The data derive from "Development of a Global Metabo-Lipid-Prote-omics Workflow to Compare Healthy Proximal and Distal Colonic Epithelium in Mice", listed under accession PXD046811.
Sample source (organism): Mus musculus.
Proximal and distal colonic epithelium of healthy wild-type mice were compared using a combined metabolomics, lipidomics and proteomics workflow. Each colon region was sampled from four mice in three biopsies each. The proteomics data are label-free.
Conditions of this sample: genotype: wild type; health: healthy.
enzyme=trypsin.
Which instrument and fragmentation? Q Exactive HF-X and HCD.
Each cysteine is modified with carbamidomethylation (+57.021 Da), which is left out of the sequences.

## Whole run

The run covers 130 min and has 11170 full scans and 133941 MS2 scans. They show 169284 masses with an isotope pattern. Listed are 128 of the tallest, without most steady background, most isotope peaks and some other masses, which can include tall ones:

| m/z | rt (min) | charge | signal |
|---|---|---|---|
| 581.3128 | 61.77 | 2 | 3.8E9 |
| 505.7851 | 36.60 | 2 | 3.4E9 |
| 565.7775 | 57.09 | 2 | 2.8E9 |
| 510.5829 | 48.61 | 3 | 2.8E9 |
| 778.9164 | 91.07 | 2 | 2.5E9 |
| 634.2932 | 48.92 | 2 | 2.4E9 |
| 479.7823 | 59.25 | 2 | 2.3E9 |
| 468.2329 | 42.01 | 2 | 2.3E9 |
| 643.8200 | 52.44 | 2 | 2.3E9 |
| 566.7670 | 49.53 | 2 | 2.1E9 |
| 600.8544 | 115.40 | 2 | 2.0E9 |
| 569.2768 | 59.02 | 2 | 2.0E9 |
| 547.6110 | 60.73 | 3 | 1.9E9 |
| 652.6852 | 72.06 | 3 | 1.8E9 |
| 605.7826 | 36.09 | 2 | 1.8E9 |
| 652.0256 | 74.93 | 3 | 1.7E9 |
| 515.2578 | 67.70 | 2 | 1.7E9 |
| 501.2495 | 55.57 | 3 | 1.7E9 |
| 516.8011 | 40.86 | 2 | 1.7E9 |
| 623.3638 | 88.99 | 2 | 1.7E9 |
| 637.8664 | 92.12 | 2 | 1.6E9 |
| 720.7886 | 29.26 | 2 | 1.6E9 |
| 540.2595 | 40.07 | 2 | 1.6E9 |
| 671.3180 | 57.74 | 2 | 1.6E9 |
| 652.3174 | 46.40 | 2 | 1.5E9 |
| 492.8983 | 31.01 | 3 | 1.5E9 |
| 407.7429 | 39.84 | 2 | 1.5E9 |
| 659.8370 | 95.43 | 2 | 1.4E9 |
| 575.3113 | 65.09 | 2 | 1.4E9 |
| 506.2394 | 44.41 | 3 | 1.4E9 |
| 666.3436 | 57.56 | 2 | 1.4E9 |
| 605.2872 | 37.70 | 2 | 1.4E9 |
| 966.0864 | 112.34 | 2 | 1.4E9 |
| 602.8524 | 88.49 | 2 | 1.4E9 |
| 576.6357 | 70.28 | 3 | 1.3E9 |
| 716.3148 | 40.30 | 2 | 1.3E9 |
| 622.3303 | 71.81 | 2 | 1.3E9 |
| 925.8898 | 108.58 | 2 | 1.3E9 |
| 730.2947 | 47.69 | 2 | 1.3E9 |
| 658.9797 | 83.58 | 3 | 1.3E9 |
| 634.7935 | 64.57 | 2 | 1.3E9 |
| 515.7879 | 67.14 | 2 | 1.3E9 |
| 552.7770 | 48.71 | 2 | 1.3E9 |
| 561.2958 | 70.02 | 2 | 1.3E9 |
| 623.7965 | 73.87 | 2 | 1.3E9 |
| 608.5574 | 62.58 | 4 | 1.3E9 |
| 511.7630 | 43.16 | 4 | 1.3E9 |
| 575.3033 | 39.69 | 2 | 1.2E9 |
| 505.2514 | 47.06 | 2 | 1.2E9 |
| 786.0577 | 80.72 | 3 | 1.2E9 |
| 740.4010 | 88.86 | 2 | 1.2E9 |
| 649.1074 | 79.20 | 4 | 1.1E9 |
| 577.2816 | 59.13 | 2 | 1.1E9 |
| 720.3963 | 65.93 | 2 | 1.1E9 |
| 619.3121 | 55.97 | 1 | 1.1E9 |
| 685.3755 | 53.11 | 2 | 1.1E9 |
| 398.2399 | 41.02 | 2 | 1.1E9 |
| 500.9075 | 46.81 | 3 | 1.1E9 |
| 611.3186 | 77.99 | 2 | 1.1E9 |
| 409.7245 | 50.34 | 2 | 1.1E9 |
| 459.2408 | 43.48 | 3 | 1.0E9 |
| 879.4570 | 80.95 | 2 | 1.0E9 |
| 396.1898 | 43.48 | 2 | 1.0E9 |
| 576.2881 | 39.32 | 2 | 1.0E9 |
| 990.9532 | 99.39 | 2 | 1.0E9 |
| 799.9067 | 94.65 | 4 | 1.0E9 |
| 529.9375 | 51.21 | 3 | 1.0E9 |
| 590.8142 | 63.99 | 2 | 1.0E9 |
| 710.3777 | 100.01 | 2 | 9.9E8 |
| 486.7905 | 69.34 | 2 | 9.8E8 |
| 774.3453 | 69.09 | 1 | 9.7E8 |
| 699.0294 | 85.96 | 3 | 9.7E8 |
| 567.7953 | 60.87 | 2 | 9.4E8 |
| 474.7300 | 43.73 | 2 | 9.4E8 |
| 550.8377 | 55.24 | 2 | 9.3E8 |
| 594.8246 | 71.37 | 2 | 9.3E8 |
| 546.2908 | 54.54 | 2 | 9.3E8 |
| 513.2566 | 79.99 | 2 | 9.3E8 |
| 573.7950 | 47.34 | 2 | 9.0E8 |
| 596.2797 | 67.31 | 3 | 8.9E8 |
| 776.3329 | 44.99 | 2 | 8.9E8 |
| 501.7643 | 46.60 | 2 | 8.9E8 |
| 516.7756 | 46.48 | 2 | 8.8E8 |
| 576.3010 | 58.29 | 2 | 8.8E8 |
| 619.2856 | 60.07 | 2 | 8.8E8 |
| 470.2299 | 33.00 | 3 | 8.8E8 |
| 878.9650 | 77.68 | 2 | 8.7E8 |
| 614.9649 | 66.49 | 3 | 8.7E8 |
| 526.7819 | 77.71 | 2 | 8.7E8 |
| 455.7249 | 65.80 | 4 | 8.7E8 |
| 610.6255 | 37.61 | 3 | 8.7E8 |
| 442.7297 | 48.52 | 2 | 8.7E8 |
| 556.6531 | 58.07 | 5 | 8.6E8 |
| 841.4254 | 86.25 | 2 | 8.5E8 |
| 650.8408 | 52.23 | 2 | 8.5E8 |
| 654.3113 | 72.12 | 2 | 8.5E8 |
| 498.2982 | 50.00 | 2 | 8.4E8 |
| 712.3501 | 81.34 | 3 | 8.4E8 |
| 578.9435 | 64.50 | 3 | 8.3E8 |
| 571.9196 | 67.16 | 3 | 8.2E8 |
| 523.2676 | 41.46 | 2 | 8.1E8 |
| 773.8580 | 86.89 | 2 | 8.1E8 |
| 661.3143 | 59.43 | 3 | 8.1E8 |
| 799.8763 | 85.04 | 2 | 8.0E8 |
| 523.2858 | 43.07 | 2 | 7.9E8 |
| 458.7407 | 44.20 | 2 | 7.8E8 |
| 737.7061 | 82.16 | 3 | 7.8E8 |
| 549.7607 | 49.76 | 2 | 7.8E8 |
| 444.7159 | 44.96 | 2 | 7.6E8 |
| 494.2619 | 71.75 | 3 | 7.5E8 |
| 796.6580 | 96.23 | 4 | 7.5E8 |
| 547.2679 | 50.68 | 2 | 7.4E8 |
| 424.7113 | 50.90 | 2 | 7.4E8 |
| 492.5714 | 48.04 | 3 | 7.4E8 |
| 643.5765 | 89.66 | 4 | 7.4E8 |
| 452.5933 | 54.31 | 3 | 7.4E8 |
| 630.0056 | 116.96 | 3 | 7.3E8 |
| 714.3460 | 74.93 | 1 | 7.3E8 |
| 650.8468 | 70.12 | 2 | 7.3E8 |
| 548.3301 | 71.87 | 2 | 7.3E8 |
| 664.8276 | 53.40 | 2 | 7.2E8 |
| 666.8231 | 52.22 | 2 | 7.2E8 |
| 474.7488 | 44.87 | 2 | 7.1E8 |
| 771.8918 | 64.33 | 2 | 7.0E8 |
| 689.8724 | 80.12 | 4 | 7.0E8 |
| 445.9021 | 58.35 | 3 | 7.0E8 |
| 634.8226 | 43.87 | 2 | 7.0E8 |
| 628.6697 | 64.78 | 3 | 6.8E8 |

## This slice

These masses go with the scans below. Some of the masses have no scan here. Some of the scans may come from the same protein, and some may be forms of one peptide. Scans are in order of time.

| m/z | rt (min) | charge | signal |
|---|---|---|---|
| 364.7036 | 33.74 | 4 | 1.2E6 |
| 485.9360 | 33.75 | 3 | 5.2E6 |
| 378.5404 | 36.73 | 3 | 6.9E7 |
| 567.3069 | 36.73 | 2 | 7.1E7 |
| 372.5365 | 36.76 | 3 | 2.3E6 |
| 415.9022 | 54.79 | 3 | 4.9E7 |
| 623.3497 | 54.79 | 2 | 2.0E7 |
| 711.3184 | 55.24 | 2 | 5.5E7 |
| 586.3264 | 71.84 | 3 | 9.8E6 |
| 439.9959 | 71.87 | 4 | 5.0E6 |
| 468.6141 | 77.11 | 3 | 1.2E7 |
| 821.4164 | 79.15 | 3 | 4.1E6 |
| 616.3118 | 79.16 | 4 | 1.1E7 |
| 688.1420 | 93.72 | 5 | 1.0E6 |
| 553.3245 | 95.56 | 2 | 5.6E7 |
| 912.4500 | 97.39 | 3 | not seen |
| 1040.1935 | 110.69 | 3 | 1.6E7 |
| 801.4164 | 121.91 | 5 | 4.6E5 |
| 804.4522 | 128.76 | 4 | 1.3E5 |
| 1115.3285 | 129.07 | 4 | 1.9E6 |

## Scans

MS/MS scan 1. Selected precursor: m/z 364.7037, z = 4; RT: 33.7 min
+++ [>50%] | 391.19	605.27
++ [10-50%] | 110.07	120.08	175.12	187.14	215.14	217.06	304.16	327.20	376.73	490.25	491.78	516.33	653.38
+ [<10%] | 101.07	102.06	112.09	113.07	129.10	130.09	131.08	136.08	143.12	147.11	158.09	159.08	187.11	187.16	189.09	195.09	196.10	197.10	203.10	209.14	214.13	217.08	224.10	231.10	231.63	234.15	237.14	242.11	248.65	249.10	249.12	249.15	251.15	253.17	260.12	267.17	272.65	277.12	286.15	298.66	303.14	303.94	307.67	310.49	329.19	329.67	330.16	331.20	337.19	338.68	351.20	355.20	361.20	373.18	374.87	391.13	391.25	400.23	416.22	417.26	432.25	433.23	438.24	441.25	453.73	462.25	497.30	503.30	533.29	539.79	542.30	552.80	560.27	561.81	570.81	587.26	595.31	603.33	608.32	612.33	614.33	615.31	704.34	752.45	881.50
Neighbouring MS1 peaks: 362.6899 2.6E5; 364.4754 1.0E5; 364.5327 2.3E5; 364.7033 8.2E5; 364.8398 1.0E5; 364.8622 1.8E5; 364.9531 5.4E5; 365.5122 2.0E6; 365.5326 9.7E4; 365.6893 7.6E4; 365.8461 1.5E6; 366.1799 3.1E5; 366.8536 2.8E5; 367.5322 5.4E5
Assignment: TLTGTTEVHVNKR
Conf.: almost certain
Assigned peaks: 175.12 y1 +R, 417.26 y3 +NK, 516.33 y4 +V, 653.38 y5 +H, 327.20 y5++, 752.45 y6 +V, 376.73 y6++, 881.50 y7 +E, 441.25 y7++, 491.78 y8++ +T, 542.30 y9++ +T, 570.81 y10++ +G, 215.14 b2 +TL, 704.34 b7, 158.09 y1-NH3, 400.23 y3-NH3, 432.25 y7-H2O++, 533.29 y9-H2O++, 561.81 y10-H2O++, 612.33 y11-H2O++, 355.20 b4-H2O, 187.14 a2, 242.11 TGT-H2O internal, 260.12 TGT internal, 102.06 imm E, 110.07 imm H, 112.09 imm R-NH3

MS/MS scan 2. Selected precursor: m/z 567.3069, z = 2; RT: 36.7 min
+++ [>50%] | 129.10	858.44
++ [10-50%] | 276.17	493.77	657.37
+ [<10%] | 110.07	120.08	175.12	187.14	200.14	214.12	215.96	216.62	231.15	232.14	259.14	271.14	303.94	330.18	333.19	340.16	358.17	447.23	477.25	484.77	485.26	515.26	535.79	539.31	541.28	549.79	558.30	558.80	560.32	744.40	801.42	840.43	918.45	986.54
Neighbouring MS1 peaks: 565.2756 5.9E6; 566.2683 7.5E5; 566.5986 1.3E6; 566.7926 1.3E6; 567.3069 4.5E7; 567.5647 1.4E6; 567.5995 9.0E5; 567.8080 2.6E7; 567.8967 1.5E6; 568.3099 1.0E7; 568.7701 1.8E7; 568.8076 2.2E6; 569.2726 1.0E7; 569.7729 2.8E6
Assignment: FKGGSPLNTGR
Conf.: almost certain
Assigned peaks: 175.12 y1 +R, 232.14 y2 +G, 447.23 y4 +NT, 560.32 y5 +L, 657.37 y6 +P, 744.40 y7 +S, 858.44 y9 +GG, 986.54 y10 +K, 493.77 y10++, 276.17 b2 +FK, 333.19 b3 +G, 477.25 b5 +GS, 801.42 b8 +PLN, 840.43 y9-H2O, 484.77 y10-H2O++, 485.26 y10-NH3++, 259.14 b2-NH3, 558.30 prec-H2O++, 558.80 prec-NH3++, 330.18 KGGS internal, 120.08 imm F

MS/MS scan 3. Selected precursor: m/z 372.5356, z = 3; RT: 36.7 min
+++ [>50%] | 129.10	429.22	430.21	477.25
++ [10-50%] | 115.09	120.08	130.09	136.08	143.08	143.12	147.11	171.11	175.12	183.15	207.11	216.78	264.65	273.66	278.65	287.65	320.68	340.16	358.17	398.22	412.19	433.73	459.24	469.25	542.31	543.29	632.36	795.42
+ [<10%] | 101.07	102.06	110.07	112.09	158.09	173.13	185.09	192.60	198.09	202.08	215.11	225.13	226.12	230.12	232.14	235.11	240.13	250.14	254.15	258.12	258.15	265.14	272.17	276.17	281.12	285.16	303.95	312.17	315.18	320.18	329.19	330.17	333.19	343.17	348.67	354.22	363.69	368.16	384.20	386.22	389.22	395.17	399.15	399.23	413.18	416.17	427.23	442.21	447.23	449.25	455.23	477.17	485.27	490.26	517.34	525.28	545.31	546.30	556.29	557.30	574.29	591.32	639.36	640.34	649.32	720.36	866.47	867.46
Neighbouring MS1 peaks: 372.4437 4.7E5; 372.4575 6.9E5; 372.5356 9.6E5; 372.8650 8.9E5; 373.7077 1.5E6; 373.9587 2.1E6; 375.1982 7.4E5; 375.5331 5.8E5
Relative to scan 2, this peptide measures about 18.01 Da lighter. Recurring here: scan 2's b2, b3, b5, y1 and y2. Shifted by that mass: scan 2's y4 to 429.22, y5 to 542.31, y6 to 639.36.
Assignment: FKGGSPLNT[-18.0106]GR
Conf.: more likely than not
Assigned peaks: 175.12 y1 +R, 232.14 y2 +G, 315.18 y3 +T[-18.0106], 158.09 y3++, 429.22 y4 +N, 215.11 y4++, 542.31 y5 +L, 639.36 y6 +P, 320.18 y6++, 363.69 y7++ +S, 276.17 b2 +FK, 333.19 b3 +G, 477.25 b5 +GS, 574.29 b6 +P, 287.65 b6++, 412.19 y4-NH3, 525.28 y5-NH3, 459.24 b5-H2O, 230.12 b5-H2O++, 556.29 b6-H2O, 278.65 b6-H2O++, 433.73 b9-H2O++, 449.25 a5, 546.30 a6, 202.08 GGS internal, 330.17 KGGS internal, 112.09 imm R-NH3, 120.08 imm F

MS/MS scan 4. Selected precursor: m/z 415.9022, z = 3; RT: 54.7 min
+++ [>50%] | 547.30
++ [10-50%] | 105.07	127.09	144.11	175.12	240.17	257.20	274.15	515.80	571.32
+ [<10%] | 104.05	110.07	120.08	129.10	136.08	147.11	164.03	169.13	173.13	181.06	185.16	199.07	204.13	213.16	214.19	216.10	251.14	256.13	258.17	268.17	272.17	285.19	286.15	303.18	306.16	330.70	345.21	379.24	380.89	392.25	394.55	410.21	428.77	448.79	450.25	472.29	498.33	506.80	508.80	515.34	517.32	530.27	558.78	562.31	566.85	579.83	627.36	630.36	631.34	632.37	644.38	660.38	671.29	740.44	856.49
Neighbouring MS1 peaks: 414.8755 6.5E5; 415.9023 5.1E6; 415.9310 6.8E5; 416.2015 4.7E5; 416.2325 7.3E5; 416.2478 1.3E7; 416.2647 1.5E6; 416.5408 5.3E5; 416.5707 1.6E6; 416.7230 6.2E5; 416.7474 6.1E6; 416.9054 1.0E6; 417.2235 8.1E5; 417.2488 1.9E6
Assignment: SQSSVLEAIRR
Conf.: almost certain
Assigned peaks: 175.12 y1 +R, 515.34 y4 +AIR, 258.17 y4++, 644.38 y5 +E, 379.24 y6++ +L, 428.77 y7++ +V, 472.29 y8++ +S, 515.80 y9++ +S, 579.83 y10++ +Q, 216.10 b2 +SQ, 627.36 y5-NH3, 740.44 y6-NH3, 506.80 y9-H2O++, 571.32 y10-NH3++, 199.07 b2-NH3

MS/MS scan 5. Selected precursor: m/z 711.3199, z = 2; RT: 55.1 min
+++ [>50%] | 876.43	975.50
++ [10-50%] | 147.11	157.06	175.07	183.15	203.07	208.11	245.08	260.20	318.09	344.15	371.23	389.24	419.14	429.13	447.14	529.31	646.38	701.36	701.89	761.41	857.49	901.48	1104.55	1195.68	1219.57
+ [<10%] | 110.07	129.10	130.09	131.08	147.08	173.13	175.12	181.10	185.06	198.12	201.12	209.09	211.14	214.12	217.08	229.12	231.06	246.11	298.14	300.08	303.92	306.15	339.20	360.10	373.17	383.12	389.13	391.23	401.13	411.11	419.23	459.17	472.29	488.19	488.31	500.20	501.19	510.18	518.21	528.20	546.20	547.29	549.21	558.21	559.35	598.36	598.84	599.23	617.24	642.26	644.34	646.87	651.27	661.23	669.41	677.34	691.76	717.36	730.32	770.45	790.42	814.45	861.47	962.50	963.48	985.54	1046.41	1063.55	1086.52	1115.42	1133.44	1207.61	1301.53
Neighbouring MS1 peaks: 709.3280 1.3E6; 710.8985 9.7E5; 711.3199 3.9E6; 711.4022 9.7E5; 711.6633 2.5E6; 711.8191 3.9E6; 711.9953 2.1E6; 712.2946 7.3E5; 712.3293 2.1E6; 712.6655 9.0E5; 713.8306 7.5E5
Assignment: SDDEVDDSAVELK
Conf.: almost certain
Assigned peaks: 147.11 y1 +K, 260.20 y2 +L, 389.24 y3 +E, 488.31 y4 +V, 559.35 y5 +A, 646.38 y6 +S, 761.41 y7 +D, 876.43 y8 +D, 975.50 y9 +V, 1104.55 y10 +E, 1219.57 y11 +D, 203.07 b2 +SD, 318.09 b3 +D, 447.14 b4 +E, 546.20 b5 +V, 661.23 b6 +D, 129.10 y1-H2O, 130.09 y1-NH3, 185.06 b2-H2O, 300.08 b3-H2O, 429.13 b4-H2O, 528.20 b5-H2O, 175.07 a2, 419.14 a4, 518.21 a5, 201.12 EV-CO internal, 217.08 DE-CO internal, 229.12 EV internal, 231.06 DD internal, 245.08 DE internal, 344.15 DEV internal, 360.10 DDE internal, 373.17 DSAV internal, 389.13 DDSA internal, 459.17 DDEV internal
Looks chimeric with: SSSGSEHSTEGSVSLGDGPLSR (3+), giving 175.12 y1, 472.29 y4, 529.31 y5, 644.34 y6, 701.36 y7, 814.45 y8, 901.48 y9, 1046.41 b11, 1133.44 b12

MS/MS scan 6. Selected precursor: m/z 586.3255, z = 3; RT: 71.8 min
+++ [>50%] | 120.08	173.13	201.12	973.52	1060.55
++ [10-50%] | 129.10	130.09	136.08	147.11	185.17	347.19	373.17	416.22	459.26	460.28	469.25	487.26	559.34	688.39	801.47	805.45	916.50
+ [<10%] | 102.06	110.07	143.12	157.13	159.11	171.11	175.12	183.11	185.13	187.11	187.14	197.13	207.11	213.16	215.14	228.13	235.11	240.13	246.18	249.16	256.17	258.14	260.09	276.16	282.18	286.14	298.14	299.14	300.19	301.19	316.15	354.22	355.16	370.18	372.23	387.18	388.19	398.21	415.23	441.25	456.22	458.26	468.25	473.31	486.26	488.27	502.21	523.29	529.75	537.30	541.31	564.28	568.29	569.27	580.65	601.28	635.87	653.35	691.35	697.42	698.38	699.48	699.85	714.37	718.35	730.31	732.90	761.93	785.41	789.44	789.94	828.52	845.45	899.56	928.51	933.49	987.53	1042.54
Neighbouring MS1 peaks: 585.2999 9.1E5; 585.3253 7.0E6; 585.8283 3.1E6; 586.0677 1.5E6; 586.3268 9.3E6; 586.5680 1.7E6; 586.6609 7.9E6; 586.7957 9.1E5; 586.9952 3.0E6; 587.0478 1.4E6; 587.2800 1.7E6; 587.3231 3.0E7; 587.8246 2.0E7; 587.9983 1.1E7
Assignment: FSEHQTKAEILNLVK
Conf.: almost certain
Assigned peaks: 147.11 y1 +K, 246.18 y2 +V, 473.31 y4 +NL, 699.48 y6 +IL, 828.52 y7 +E, 899.56 y8 +A, 697.42 y12++, 761.93 y13++ +E, 805.45 y14++ +S, 537.30 y14+++, 235.11 b2 +FS, 730.31 b6, 529.75 b9++ +KAE, 699.85 b12++ +ILN, 129.10 y1-H2O, 130.09 y1-NH3, 691.35 b12-NH3++, 207.11 a2, 580.65 prec-NH3+++, 102.06 imm E, 110.07 imm H, 120.08 imm F
Looks chimeric with: ISGDLEVLAEK (2+), giving 201.12 b2, 258.14 b3, 276.16 y2, 347.19 y3, 373.17 b4, 460.28 y4, 486.26 b5, 559.34 y5, 688.39 y6, 714.37 b7, 801.47 y7, 916.50 y8, 973.52 y9, 1060.55 y10

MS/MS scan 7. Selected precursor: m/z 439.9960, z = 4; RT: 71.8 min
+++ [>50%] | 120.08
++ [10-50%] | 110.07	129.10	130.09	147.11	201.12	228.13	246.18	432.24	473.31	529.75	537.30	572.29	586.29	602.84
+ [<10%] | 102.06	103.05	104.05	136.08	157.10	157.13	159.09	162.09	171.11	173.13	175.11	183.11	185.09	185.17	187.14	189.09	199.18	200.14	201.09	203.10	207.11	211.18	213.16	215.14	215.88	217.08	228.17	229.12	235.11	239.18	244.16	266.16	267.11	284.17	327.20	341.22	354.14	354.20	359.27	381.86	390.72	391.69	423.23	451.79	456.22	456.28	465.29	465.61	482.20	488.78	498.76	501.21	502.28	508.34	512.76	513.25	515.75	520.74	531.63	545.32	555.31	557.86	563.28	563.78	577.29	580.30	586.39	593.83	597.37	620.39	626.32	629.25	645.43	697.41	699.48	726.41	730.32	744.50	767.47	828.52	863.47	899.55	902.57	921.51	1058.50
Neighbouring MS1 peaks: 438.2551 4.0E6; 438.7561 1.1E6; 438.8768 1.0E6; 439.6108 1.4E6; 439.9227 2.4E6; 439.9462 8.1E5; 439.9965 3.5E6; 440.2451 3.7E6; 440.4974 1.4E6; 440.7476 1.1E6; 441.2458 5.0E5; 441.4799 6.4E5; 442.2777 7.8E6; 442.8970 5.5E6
The same neutral mass as scan 6, in a different charge state and at about the same time. The peaks in common include that scan's y1, y2, y4, y6, y7, y8, y12++ and y14+++.
Assignment: FSEHQTKAEILNLVK
Conf.: almost certain
Assigned peaks: 147.11 y1 +K, 246.18 y2 +V, 359.27 y3 +L, 473.31 y4 +N, 586.39 y5 +L, 699.48 y6 +I, 828.52 y7 +E, 899.55 y8 +A, 697.41 y12++, 537.30 y14+++ +SE, 235.11 b2 +FS, 501.21 b4 +EH, 730.32 b6 +QT, 1058.50 b9 +KAE, 529.75 b9++, 586.29 b10++ +I, 129.10 y1-H2O, 130.09 y1-NH3, 228.17 y2-H2O, 456.28 y4-NH3, 456.22 b8-H2O++, 520.74 b9-H2O++, 577.29 b10-H2O++, 207.11 a2, 185.17 LV-CO internal, 189.09 SE-CO internal, 200.14 KA internal, 201.09 AE internal, 213.16 LV internal, 217.08 SE internal, 228.13 LN internal, 267.11 EH internal, 327.20 NLV internal, 341.22 ILN internal, 482.20 SEHQ internal, 102.06 imm E, 110.07 imm H, 120.08 imm F

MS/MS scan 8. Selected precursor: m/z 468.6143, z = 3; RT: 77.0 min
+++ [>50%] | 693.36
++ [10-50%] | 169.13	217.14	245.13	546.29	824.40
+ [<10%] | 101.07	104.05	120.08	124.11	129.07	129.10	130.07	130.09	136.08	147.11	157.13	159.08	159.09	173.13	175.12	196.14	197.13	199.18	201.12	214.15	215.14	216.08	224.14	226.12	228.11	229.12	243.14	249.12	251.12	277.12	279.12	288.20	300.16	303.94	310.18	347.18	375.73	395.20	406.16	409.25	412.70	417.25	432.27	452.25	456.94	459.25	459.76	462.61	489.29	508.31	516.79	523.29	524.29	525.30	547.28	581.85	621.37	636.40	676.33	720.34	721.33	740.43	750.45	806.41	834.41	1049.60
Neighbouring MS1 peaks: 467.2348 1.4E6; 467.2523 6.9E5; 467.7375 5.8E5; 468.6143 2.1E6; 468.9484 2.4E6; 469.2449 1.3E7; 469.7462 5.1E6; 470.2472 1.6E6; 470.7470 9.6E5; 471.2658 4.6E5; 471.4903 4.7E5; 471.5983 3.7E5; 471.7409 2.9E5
Assignment: QIIDAINKVVYK
Conf.: almost certain
Assigned peaks: 147.11 y1 +K, 310.18 y2 +Y, 409.25 y3 +V, 508.31 y4 +V, 750.45 y6 +NK, 375.73 y6++, 432.27 y7++ +I, 1049.60 y9 +DA, 525.30 y9++, 581.85 y10++ +I, 129.10 y1-H2O, 130.09 y1-NH3, 516.79 y9-NH3++, 224.14 b2-H2O, 452.25 b4-H2O, 523.29 b5-H2O, 489.29 b9-H2O++, 101.07 a1, 214.15 a2, 462.61 prec-H2O+++, 136.08 imm Y
Looks chimeric with: LMFEELR (2+), giving 175.12 y1, 245.13 b2, 288.20 y2, 417.25 y3, 546.29 y4, 693.36 y5, 824.40 y6

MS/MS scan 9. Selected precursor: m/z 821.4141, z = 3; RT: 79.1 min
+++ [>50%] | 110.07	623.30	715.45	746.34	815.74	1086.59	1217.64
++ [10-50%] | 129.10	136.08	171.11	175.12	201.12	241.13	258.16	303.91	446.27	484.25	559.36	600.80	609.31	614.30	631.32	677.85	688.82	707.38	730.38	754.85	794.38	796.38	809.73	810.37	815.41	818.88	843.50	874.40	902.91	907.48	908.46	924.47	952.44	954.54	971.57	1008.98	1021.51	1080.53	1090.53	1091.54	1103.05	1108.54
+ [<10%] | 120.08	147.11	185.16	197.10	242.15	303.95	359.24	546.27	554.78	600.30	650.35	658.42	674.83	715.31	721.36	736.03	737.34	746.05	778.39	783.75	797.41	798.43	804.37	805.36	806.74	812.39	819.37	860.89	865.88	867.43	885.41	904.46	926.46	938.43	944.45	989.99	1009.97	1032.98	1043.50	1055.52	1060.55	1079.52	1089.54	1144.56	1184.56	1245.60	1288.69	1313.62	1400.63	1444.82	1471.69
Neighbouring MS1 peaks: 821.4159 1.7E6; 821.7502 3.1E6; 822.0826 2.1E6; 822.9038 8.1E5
Assignment: TRPEFYLNSHMDQQGVISAIR
Conf.: almost certain
Assigned peaks: 175.12 y1 +R, 359.24 y3 +AI, 446.27 y4 +S, 559.36 y5 +I, 658.42 y6 +V, 715.45 y7 +G, 843.50 y8 +Q, 971.57 y9 +Q, 1086.59 y10 +D, 1217.64 y11 +M, 677.85 y12++ +H, 721.36 y13++ +S, 778.39 y14++ +N, 989.99 y17++ +FYL, 1103.05 y19++ +PE, 258.16 b2 +TR, 484.25 b4 +PE, 631.32 b5 +F, 794.38 b6 +Y, 907.48 b7 +L, 1021.51 b8 +N, 1108.54 b9 +S, 554.78 b9++, 1245.60 b10 +H, 623.30 b10++, 688.82 b11++ +M, 746.34 b12++ +D, 810.37 b13++ +Q, 874.40 b14++ +Q, 902.91 b15++ +G, 952.44 b16++ +V, 1008.98 b17++ +I, 1144.56 b20++ +SAI, 954.54 y9-NH3, 600.80 y11-NH3++, 241.13 b2-NH3, 614.30 b5-NH3, 1090.53 b9-H2O, 737.34 b12-H2O++, 865.88 b14-NH3++, 1043.50 b18-H2O++, 1079.52 b19-NH3++, 815.41 prec-H2O+++, 815.74 prec-NH3+++, 201.12 IS internal, 110.07 imm H, 120.08 imm F, 136.08 imm Y, 1091.54 b9-H2O isotope

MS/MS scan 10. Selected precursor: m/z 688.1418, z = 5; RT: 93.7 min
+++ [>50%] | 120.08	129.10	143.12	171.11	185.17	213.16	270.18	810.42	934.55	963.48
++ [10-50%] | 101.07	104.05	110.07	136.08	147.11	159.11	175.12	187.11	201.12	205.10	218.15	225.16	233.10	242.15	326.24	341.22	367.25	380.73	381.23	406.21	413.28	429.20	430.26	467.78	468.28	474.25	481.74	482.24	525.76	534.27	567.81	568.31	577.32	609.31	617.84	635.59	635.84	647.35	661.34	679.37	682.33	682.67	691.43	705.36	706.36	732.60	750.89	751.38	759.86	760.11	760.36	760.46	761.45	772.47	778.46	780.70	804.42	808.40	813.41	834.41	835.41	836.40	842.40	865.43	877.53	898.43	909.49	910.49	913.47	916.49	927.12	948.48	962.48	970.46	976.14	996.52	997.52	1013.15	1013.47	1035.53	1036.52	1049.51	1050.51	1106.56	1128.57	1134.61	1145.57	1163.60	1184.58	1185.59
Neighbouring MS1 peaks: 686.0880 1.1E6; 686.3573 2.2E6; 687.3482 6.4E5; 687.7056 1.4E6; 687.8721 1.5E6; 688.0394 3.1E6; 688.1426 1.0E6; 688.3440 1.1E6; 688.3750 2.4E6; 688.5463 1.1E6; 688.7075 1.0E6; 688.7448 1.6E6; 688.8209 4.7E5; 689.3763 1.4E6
Assignment: VAVIQFSEDSKMEFPLN[+0.9840]AHFSKDEVQNAVR
Conf.: about even
Alternatives: VAVIQFSEDSKMEFPLNAHFSKDEVQN[+0.9840]AVR [less likely]
Assigned peaks (best match): 175.12 y1 +R, 1145.57 y10, 750.89 y13++ +AHF, 808.40 y14++ +N[+0.9840], 913.47 y16++ +PL, 609.31 y16+++, 927.12 y24+++, 976.14 y25+++ +F, 171.11 b2 +VA, 270.18 b3 +V, 836.40 b22+++, 1128.57 y10-NH3, 706.36 y12-H2O++, 143.12 a2, 341.22 VIQ internal, 534.27 PLN[+0.9840]AH internal, 101.07 imm Q, 104.05 imm M, 110.07 imm H, 120.08 imm F, 751.38 y13++ isotope

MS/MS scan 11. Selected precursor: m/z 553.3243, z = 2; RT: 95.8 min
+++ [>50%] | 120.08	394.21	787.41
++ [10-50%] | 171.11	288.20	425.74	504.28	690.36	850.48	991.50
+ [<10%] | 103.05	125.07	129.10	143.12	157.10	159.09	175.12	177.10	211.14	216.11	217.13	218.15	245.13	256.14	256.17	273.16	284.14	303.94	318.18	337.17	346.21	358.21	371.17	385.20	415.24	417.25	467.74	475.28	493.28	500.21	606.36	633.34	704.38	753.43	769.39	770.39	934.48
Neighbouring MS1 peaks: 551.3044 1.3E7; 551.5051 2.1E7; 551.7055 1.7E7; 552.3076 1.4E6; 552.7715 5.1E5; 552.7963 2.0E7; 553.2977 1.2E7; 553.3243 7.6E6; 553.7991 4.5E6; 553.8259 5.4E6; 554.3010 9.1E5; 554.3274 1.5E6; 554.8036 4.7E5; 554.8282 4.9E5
Assignment: GVVPFIFQAK
Conf.: almost certain
Assigned peaks: 218.15 y2 +AK, 346.21 y3 +Q, 493.28 y4 +F, 606.36 y5 +I, 753.43 y6 +F, 850.48 y7 +P, 425.74 y7++, 475.28 y8++ +V, 157.10 b2 +GV, 256.17 b3 +V, 129.10 a2, 358.21 PFI internal, 633.34 PFIFQ internal, 704.38 PFIFQA internal, 120.08 imm F

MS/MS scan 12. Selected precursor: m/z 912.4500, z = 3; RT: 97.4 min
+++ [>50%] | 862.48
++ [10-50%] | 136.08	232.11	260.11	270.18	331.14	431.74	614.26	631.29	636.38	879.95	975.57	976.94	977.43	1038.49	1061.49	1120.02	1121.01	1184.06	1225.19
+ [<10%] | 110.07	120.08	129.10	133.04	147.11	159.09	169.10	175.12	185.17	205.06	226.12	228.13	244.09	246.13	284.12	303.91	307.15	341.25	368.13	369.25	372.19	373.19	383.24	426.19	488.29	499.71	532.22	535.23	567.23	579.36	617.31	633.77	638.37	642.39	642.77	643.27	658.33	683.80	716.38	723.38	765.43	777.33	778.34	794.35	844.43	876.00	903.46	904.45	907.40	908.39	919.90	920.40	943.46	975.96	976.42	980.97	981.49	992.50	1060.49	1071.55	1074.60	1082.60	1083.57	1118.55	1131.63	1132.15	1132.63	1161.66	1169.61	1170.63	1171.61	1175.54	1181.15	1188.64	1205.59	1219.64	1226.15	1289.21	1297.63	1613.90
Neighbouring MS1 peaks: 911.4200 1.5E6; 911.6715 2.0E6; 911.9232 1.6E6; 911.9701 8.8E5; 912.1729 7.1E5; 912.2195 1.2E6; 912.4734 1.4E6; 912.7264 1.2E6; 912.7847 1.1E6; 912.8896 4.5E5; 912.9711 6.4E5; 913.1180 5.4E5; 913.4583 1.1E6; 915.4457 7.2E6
Assignment: VGLVQYN[+0.9840]SDPTDEFFLRDFSTKR
Conf.: highly likely
Assigned peaks: 175.12 y1 +R, 638.37 y5, 723.38 y11++, 879.95 y14++ +PTD, 980.97 y16++ +SD, 1038.49 y17++ +N[+0.9840], 1120.02 y18++ +Y, 1184.06 y19++ +Q, 270.18 b3 +VGL, 369.25 b4 +V, 1175.54 b11, 844.43 b8-H2O, 129.10 a2, 341.25 a4, 120.08 imm F, 136.08 imm Y

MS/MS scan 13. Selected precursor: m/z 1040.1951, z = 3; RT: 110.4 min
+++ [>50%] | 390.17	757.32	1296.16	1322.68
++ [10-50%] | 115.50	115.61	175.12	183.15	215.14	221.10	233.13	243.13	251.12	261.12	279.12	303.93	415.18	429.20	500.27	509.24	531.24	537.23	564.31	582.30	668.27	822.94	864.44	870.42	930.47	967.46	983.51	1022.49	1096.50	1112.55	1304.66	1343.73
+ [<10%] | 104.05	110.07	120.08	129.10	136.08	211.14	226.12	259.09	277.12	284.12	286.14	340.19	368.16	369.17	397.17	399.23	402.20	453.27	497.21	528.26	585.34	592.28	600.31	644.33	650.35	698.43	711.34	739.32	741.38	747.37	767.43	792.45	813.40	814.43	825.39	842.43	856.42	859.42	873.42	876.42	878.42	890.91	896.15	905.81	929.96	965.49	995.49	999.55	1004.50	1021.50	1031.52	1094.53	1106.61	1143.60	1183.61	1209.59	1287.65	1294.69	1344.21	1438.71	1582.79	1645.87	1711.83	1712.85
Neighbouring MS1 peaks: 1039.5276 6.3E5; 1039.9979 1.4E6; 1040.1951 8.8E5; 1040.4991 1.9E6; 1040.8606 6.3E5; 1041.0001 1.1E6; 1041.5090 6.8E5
Assignment: IEEGVPQFLVLISSGKSDDEVDDSAVELK
Conf.: about even
Assigned peaks: 876.42 y8, 890.91 y17++, 1183.61 y22++, 1296.16 y24++ +PQ, 1438.71 y27++ +EGV, 243.13 b2 +IE, 429.20 b4 +EG, 528.26 b5 +V, 129.10 y1-H2O, 859.42 y8-NH3, 995.49 y19-NH3++, 1287.65 y24-NH3++, 215.14 a2, 500.27 a5, 120.08 imm F

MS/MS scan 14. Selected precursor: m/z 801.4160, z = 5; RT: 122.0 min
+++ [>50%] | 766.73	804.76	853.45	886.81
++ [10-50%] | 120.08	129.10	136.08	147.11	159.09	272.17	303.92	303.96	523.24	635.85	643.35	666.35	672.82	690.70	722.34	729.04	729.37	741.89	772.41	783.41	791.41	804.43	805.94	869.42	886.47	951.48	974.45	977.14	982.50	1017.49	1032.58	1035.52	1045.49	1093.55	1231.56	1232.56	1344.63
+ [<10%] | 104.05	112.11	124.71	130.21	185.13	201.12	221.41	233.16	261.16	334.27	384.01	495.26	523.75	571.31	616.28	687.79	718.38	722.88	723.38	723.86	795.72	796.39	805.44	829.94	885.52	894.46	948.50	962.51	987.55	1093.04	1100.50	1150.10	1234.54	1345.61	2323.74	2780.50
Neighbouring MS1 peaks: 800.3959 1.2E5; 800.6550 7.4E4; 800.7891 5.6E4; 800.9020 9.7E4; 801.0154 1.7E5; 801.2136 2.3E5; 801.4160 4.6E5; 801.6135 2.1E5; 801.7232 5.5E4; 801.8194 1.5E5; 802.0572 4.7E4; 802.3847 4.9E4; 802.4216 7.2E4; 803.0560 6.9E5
Assignment: YPPSVVESDAADIVFLIDSSDAVKPDGIAHIRDFVSR picked at isotope +2
Conf.: highly likely
Assigned peaks: 635.85 y11++, 741.89 y13++ +PD, 805.94 y14++ +K, 948.50 y17++ +DAV, 1035.52 y19++ +SS, 690.70 y19+++, 1093.04 y20++ +D, 729.04 y20+++, 766.73 y21+++ +I, 804.43 y22+++ +L, 853.45 y23+++ +F, 886.47 y24+++ +V, 962.51 y26+++ +DI, 643.35 b6, 974.45 b9 +ESD, 1045.49 b10 +A, 1231.56 b12 +AD, 1344.63 b13 +I, 1017.49 a10, 120.08 imm F, 136.08 imm Y, 729.37 y20+++ isotope, 804.76 y22+++ isotope, 886.81 y24+++ isotope, 1232.56 b12 isotope

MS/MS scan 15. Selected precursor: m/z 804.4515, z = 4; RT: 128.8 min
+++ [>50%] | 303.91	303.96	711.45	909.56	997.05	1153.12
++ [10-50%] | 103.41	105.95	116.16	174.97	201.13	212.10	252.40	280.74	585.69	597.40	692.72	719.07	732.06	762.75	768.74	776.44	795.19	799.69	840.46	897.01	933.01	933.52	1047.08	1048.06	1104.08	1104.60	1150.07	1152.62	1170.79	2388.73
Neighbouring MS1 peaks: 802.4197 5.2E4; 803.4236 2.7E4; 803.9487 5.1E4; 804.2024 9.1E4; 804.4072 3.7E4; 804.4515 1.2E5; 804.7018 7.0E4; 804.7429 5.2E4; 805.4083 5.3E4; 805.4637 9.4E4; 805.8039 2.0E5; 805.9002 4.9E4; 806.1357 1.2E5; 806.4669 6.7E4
Assignment: RLTLLGGPTPNTGAALEFVLRNILTSSTGSR picked at isotope +2
Conf.: about even
Assigned peaks: 840.46 y15++, 897.01 y16++ +L, 1047.08 y20++, 1104.08 y21++ +N, 1152.62 y22++ +P, 768.74 y22+++, 597.40 b5, 711.45 b7 +GG, 909.56 b9 +PT, 799.69 prec-NH3++++, 212.10 GGP internal, 1153.12 y22++ isotope

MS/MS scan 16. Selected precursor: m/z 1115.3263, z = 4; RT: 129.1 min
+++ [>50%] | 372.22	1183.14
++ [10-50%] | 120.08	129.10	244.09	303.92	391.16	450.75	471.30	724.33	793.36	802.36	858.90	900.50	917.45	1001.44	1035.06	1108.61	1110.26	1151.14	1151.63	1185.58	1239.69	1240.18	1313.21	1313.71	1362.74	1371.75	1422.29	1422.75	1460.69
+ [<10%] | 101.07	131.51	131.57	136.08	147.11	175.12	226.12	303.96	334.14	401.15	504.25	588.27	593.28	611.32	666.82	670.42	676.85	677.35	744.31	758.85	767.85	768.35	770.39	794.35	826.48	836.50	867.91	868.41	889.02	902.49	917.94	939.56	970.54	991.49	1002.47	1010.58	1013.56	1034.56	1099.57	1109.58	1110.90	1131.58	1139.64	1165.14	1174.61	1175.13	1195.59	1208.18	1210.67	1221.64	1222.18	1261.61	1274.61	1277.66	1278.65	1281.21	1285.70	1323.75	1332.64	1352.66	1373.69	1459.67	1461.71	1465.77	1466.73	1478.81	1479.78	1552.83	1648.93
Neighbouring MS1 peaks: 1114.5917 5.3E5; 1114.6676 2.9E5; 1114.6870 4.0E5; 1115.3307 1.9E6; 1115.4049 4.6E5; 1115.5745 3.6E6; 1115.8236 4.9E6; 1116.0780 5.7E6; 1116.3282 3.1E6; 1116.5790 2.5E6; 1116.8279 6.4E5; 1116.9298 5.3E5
Assignment: AADEDELKEIAFDSSLVFIPAEFRPAPLQNMLPSLM[+15.9949]APLR
Conf.: highly likely
Assigned peaks: 175.12 y1 +R, 900.50 y8, 450.75 y8++, 1013.56 y9 +L, 1034.56 y18++, 1183.14 y21++ +PAE, 1239.69 y22++ +I, 1313.21 y23++ +F, 1362.74 y24++ +V, 744.31 b7, 1001.44 b9 +KE, 1185.58 b11 +IA, 593.28 b11++, 1332.64 b12 +F, 666.82 b12++, 724.33 b13++ +D, 767.85 b14++ +S, 867.91 b16++ +SL, 917.45 b17++ +V, 1131.58 b21++, 836.50 y8-CH4SO, 1174.61 y21-NH3++, 1281.21 y23-CH4SO++, 758.85 b14-H2O++, 802.36 b15-H2O++, 858.90 b16-H2O++, 334.14 AFD internal, 101.07 imm Q, 120.08 imm F, 768.35 b14++ isotope, 868.41 b16++ isotope, 1035.06 y18++ isotope, 1240.18 y22++ isotope, 1313.71 y23++ isotope

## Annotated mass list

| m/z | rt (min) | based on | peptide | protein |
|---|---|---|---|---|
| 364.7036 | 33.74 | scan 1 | TLTGTTEVHVNKR | Col6a3 |
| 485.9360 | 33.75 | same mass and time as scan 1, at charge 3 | TLTGTTEVHVNKR | Col6a3 |
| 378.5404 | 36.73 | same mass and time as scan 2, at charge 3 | FKGGSPLNTGR | Col6a3 |
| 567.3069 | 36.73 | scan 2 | FKGGSPLNTGR | Col6a3 |
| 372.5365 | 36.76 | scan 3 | FKGGSPLNT[-18.0106]GR (uncertain) | Col6a3, if the peptide is right |
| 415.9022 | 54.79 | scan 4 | SQSSVLEAIRR | Col6a3 |
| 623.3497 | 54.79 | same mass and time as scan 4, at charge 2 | SQSSVLEAIRR | Col6a3 |
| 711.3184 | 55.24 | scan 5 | SDDEVDDSAVELK | Col6a3 |
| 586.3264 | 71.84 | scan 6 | FSEHQTKAEILNLVK | Col6a3 |
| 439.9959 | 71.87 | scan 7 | FSEHQTKAEILNLVK | Col6a3 |
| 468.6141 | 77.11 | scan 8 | QIIDAINKVVYK | Col6a3 |
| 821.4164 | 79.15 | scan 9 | TRPEFYLNSHMDQQGVISAIR | Col6a3 |
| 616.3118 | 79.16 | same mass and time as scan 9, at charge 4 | TRPEFYLNSHMDQQGVISAIR | Col6a3 |
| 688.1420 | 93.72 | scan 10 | VAVIQFSEDSKMEFPLN[+0.9840]AHFSKDEVQNAVR (uncertain) | Col6a3, if the peptide is right |
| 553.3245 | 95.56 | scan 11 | GVVPFIFQAK | Col6a3 |
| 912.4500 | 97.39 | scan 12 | VGLVQYN[+0.9840]SDPTDEFFLRDFSTKR | Col6a3 |
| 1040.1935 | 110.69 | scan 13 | IEEGVPQFLVLISSGKSDDEVDDSAVELK (uncertain) | Col6a3, if the peptide is right |
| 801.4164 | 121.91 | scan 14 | YPPSVVESDAADIVFLIDSSDAVKPDGIAHIRDFVSR picked at isotope +2 | Col6a3 |
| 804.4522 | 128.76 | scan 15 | RLTLLGGPTPNTGAALEFVLRNILTSSTGSR picked at isotope +2 (uncertain) | Col6a3, if the peptide is right |
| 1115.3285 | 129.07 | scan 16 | AADEDELKEIAFDSSLVFIPAEFRPAPLQNMLPSLM[+15.9949]APLR | Col6a3 |

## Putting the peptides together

- Scans 1, 2, 4, 5, 6, 7, 8, 9, 11, 12, 14 and 16: 11 peptides of Collagen alpha-3(VI) chain (Col6a3, E9PWQ3). These scans cover residues 585-637, 889-903, 966-975, 1073-1093, 1345-1357, 1422-1458, 1492-1502, 1505-1515 and 1675-1709 of its 3284 residues. Scans 3, 10, 13 and 15 may belong here too.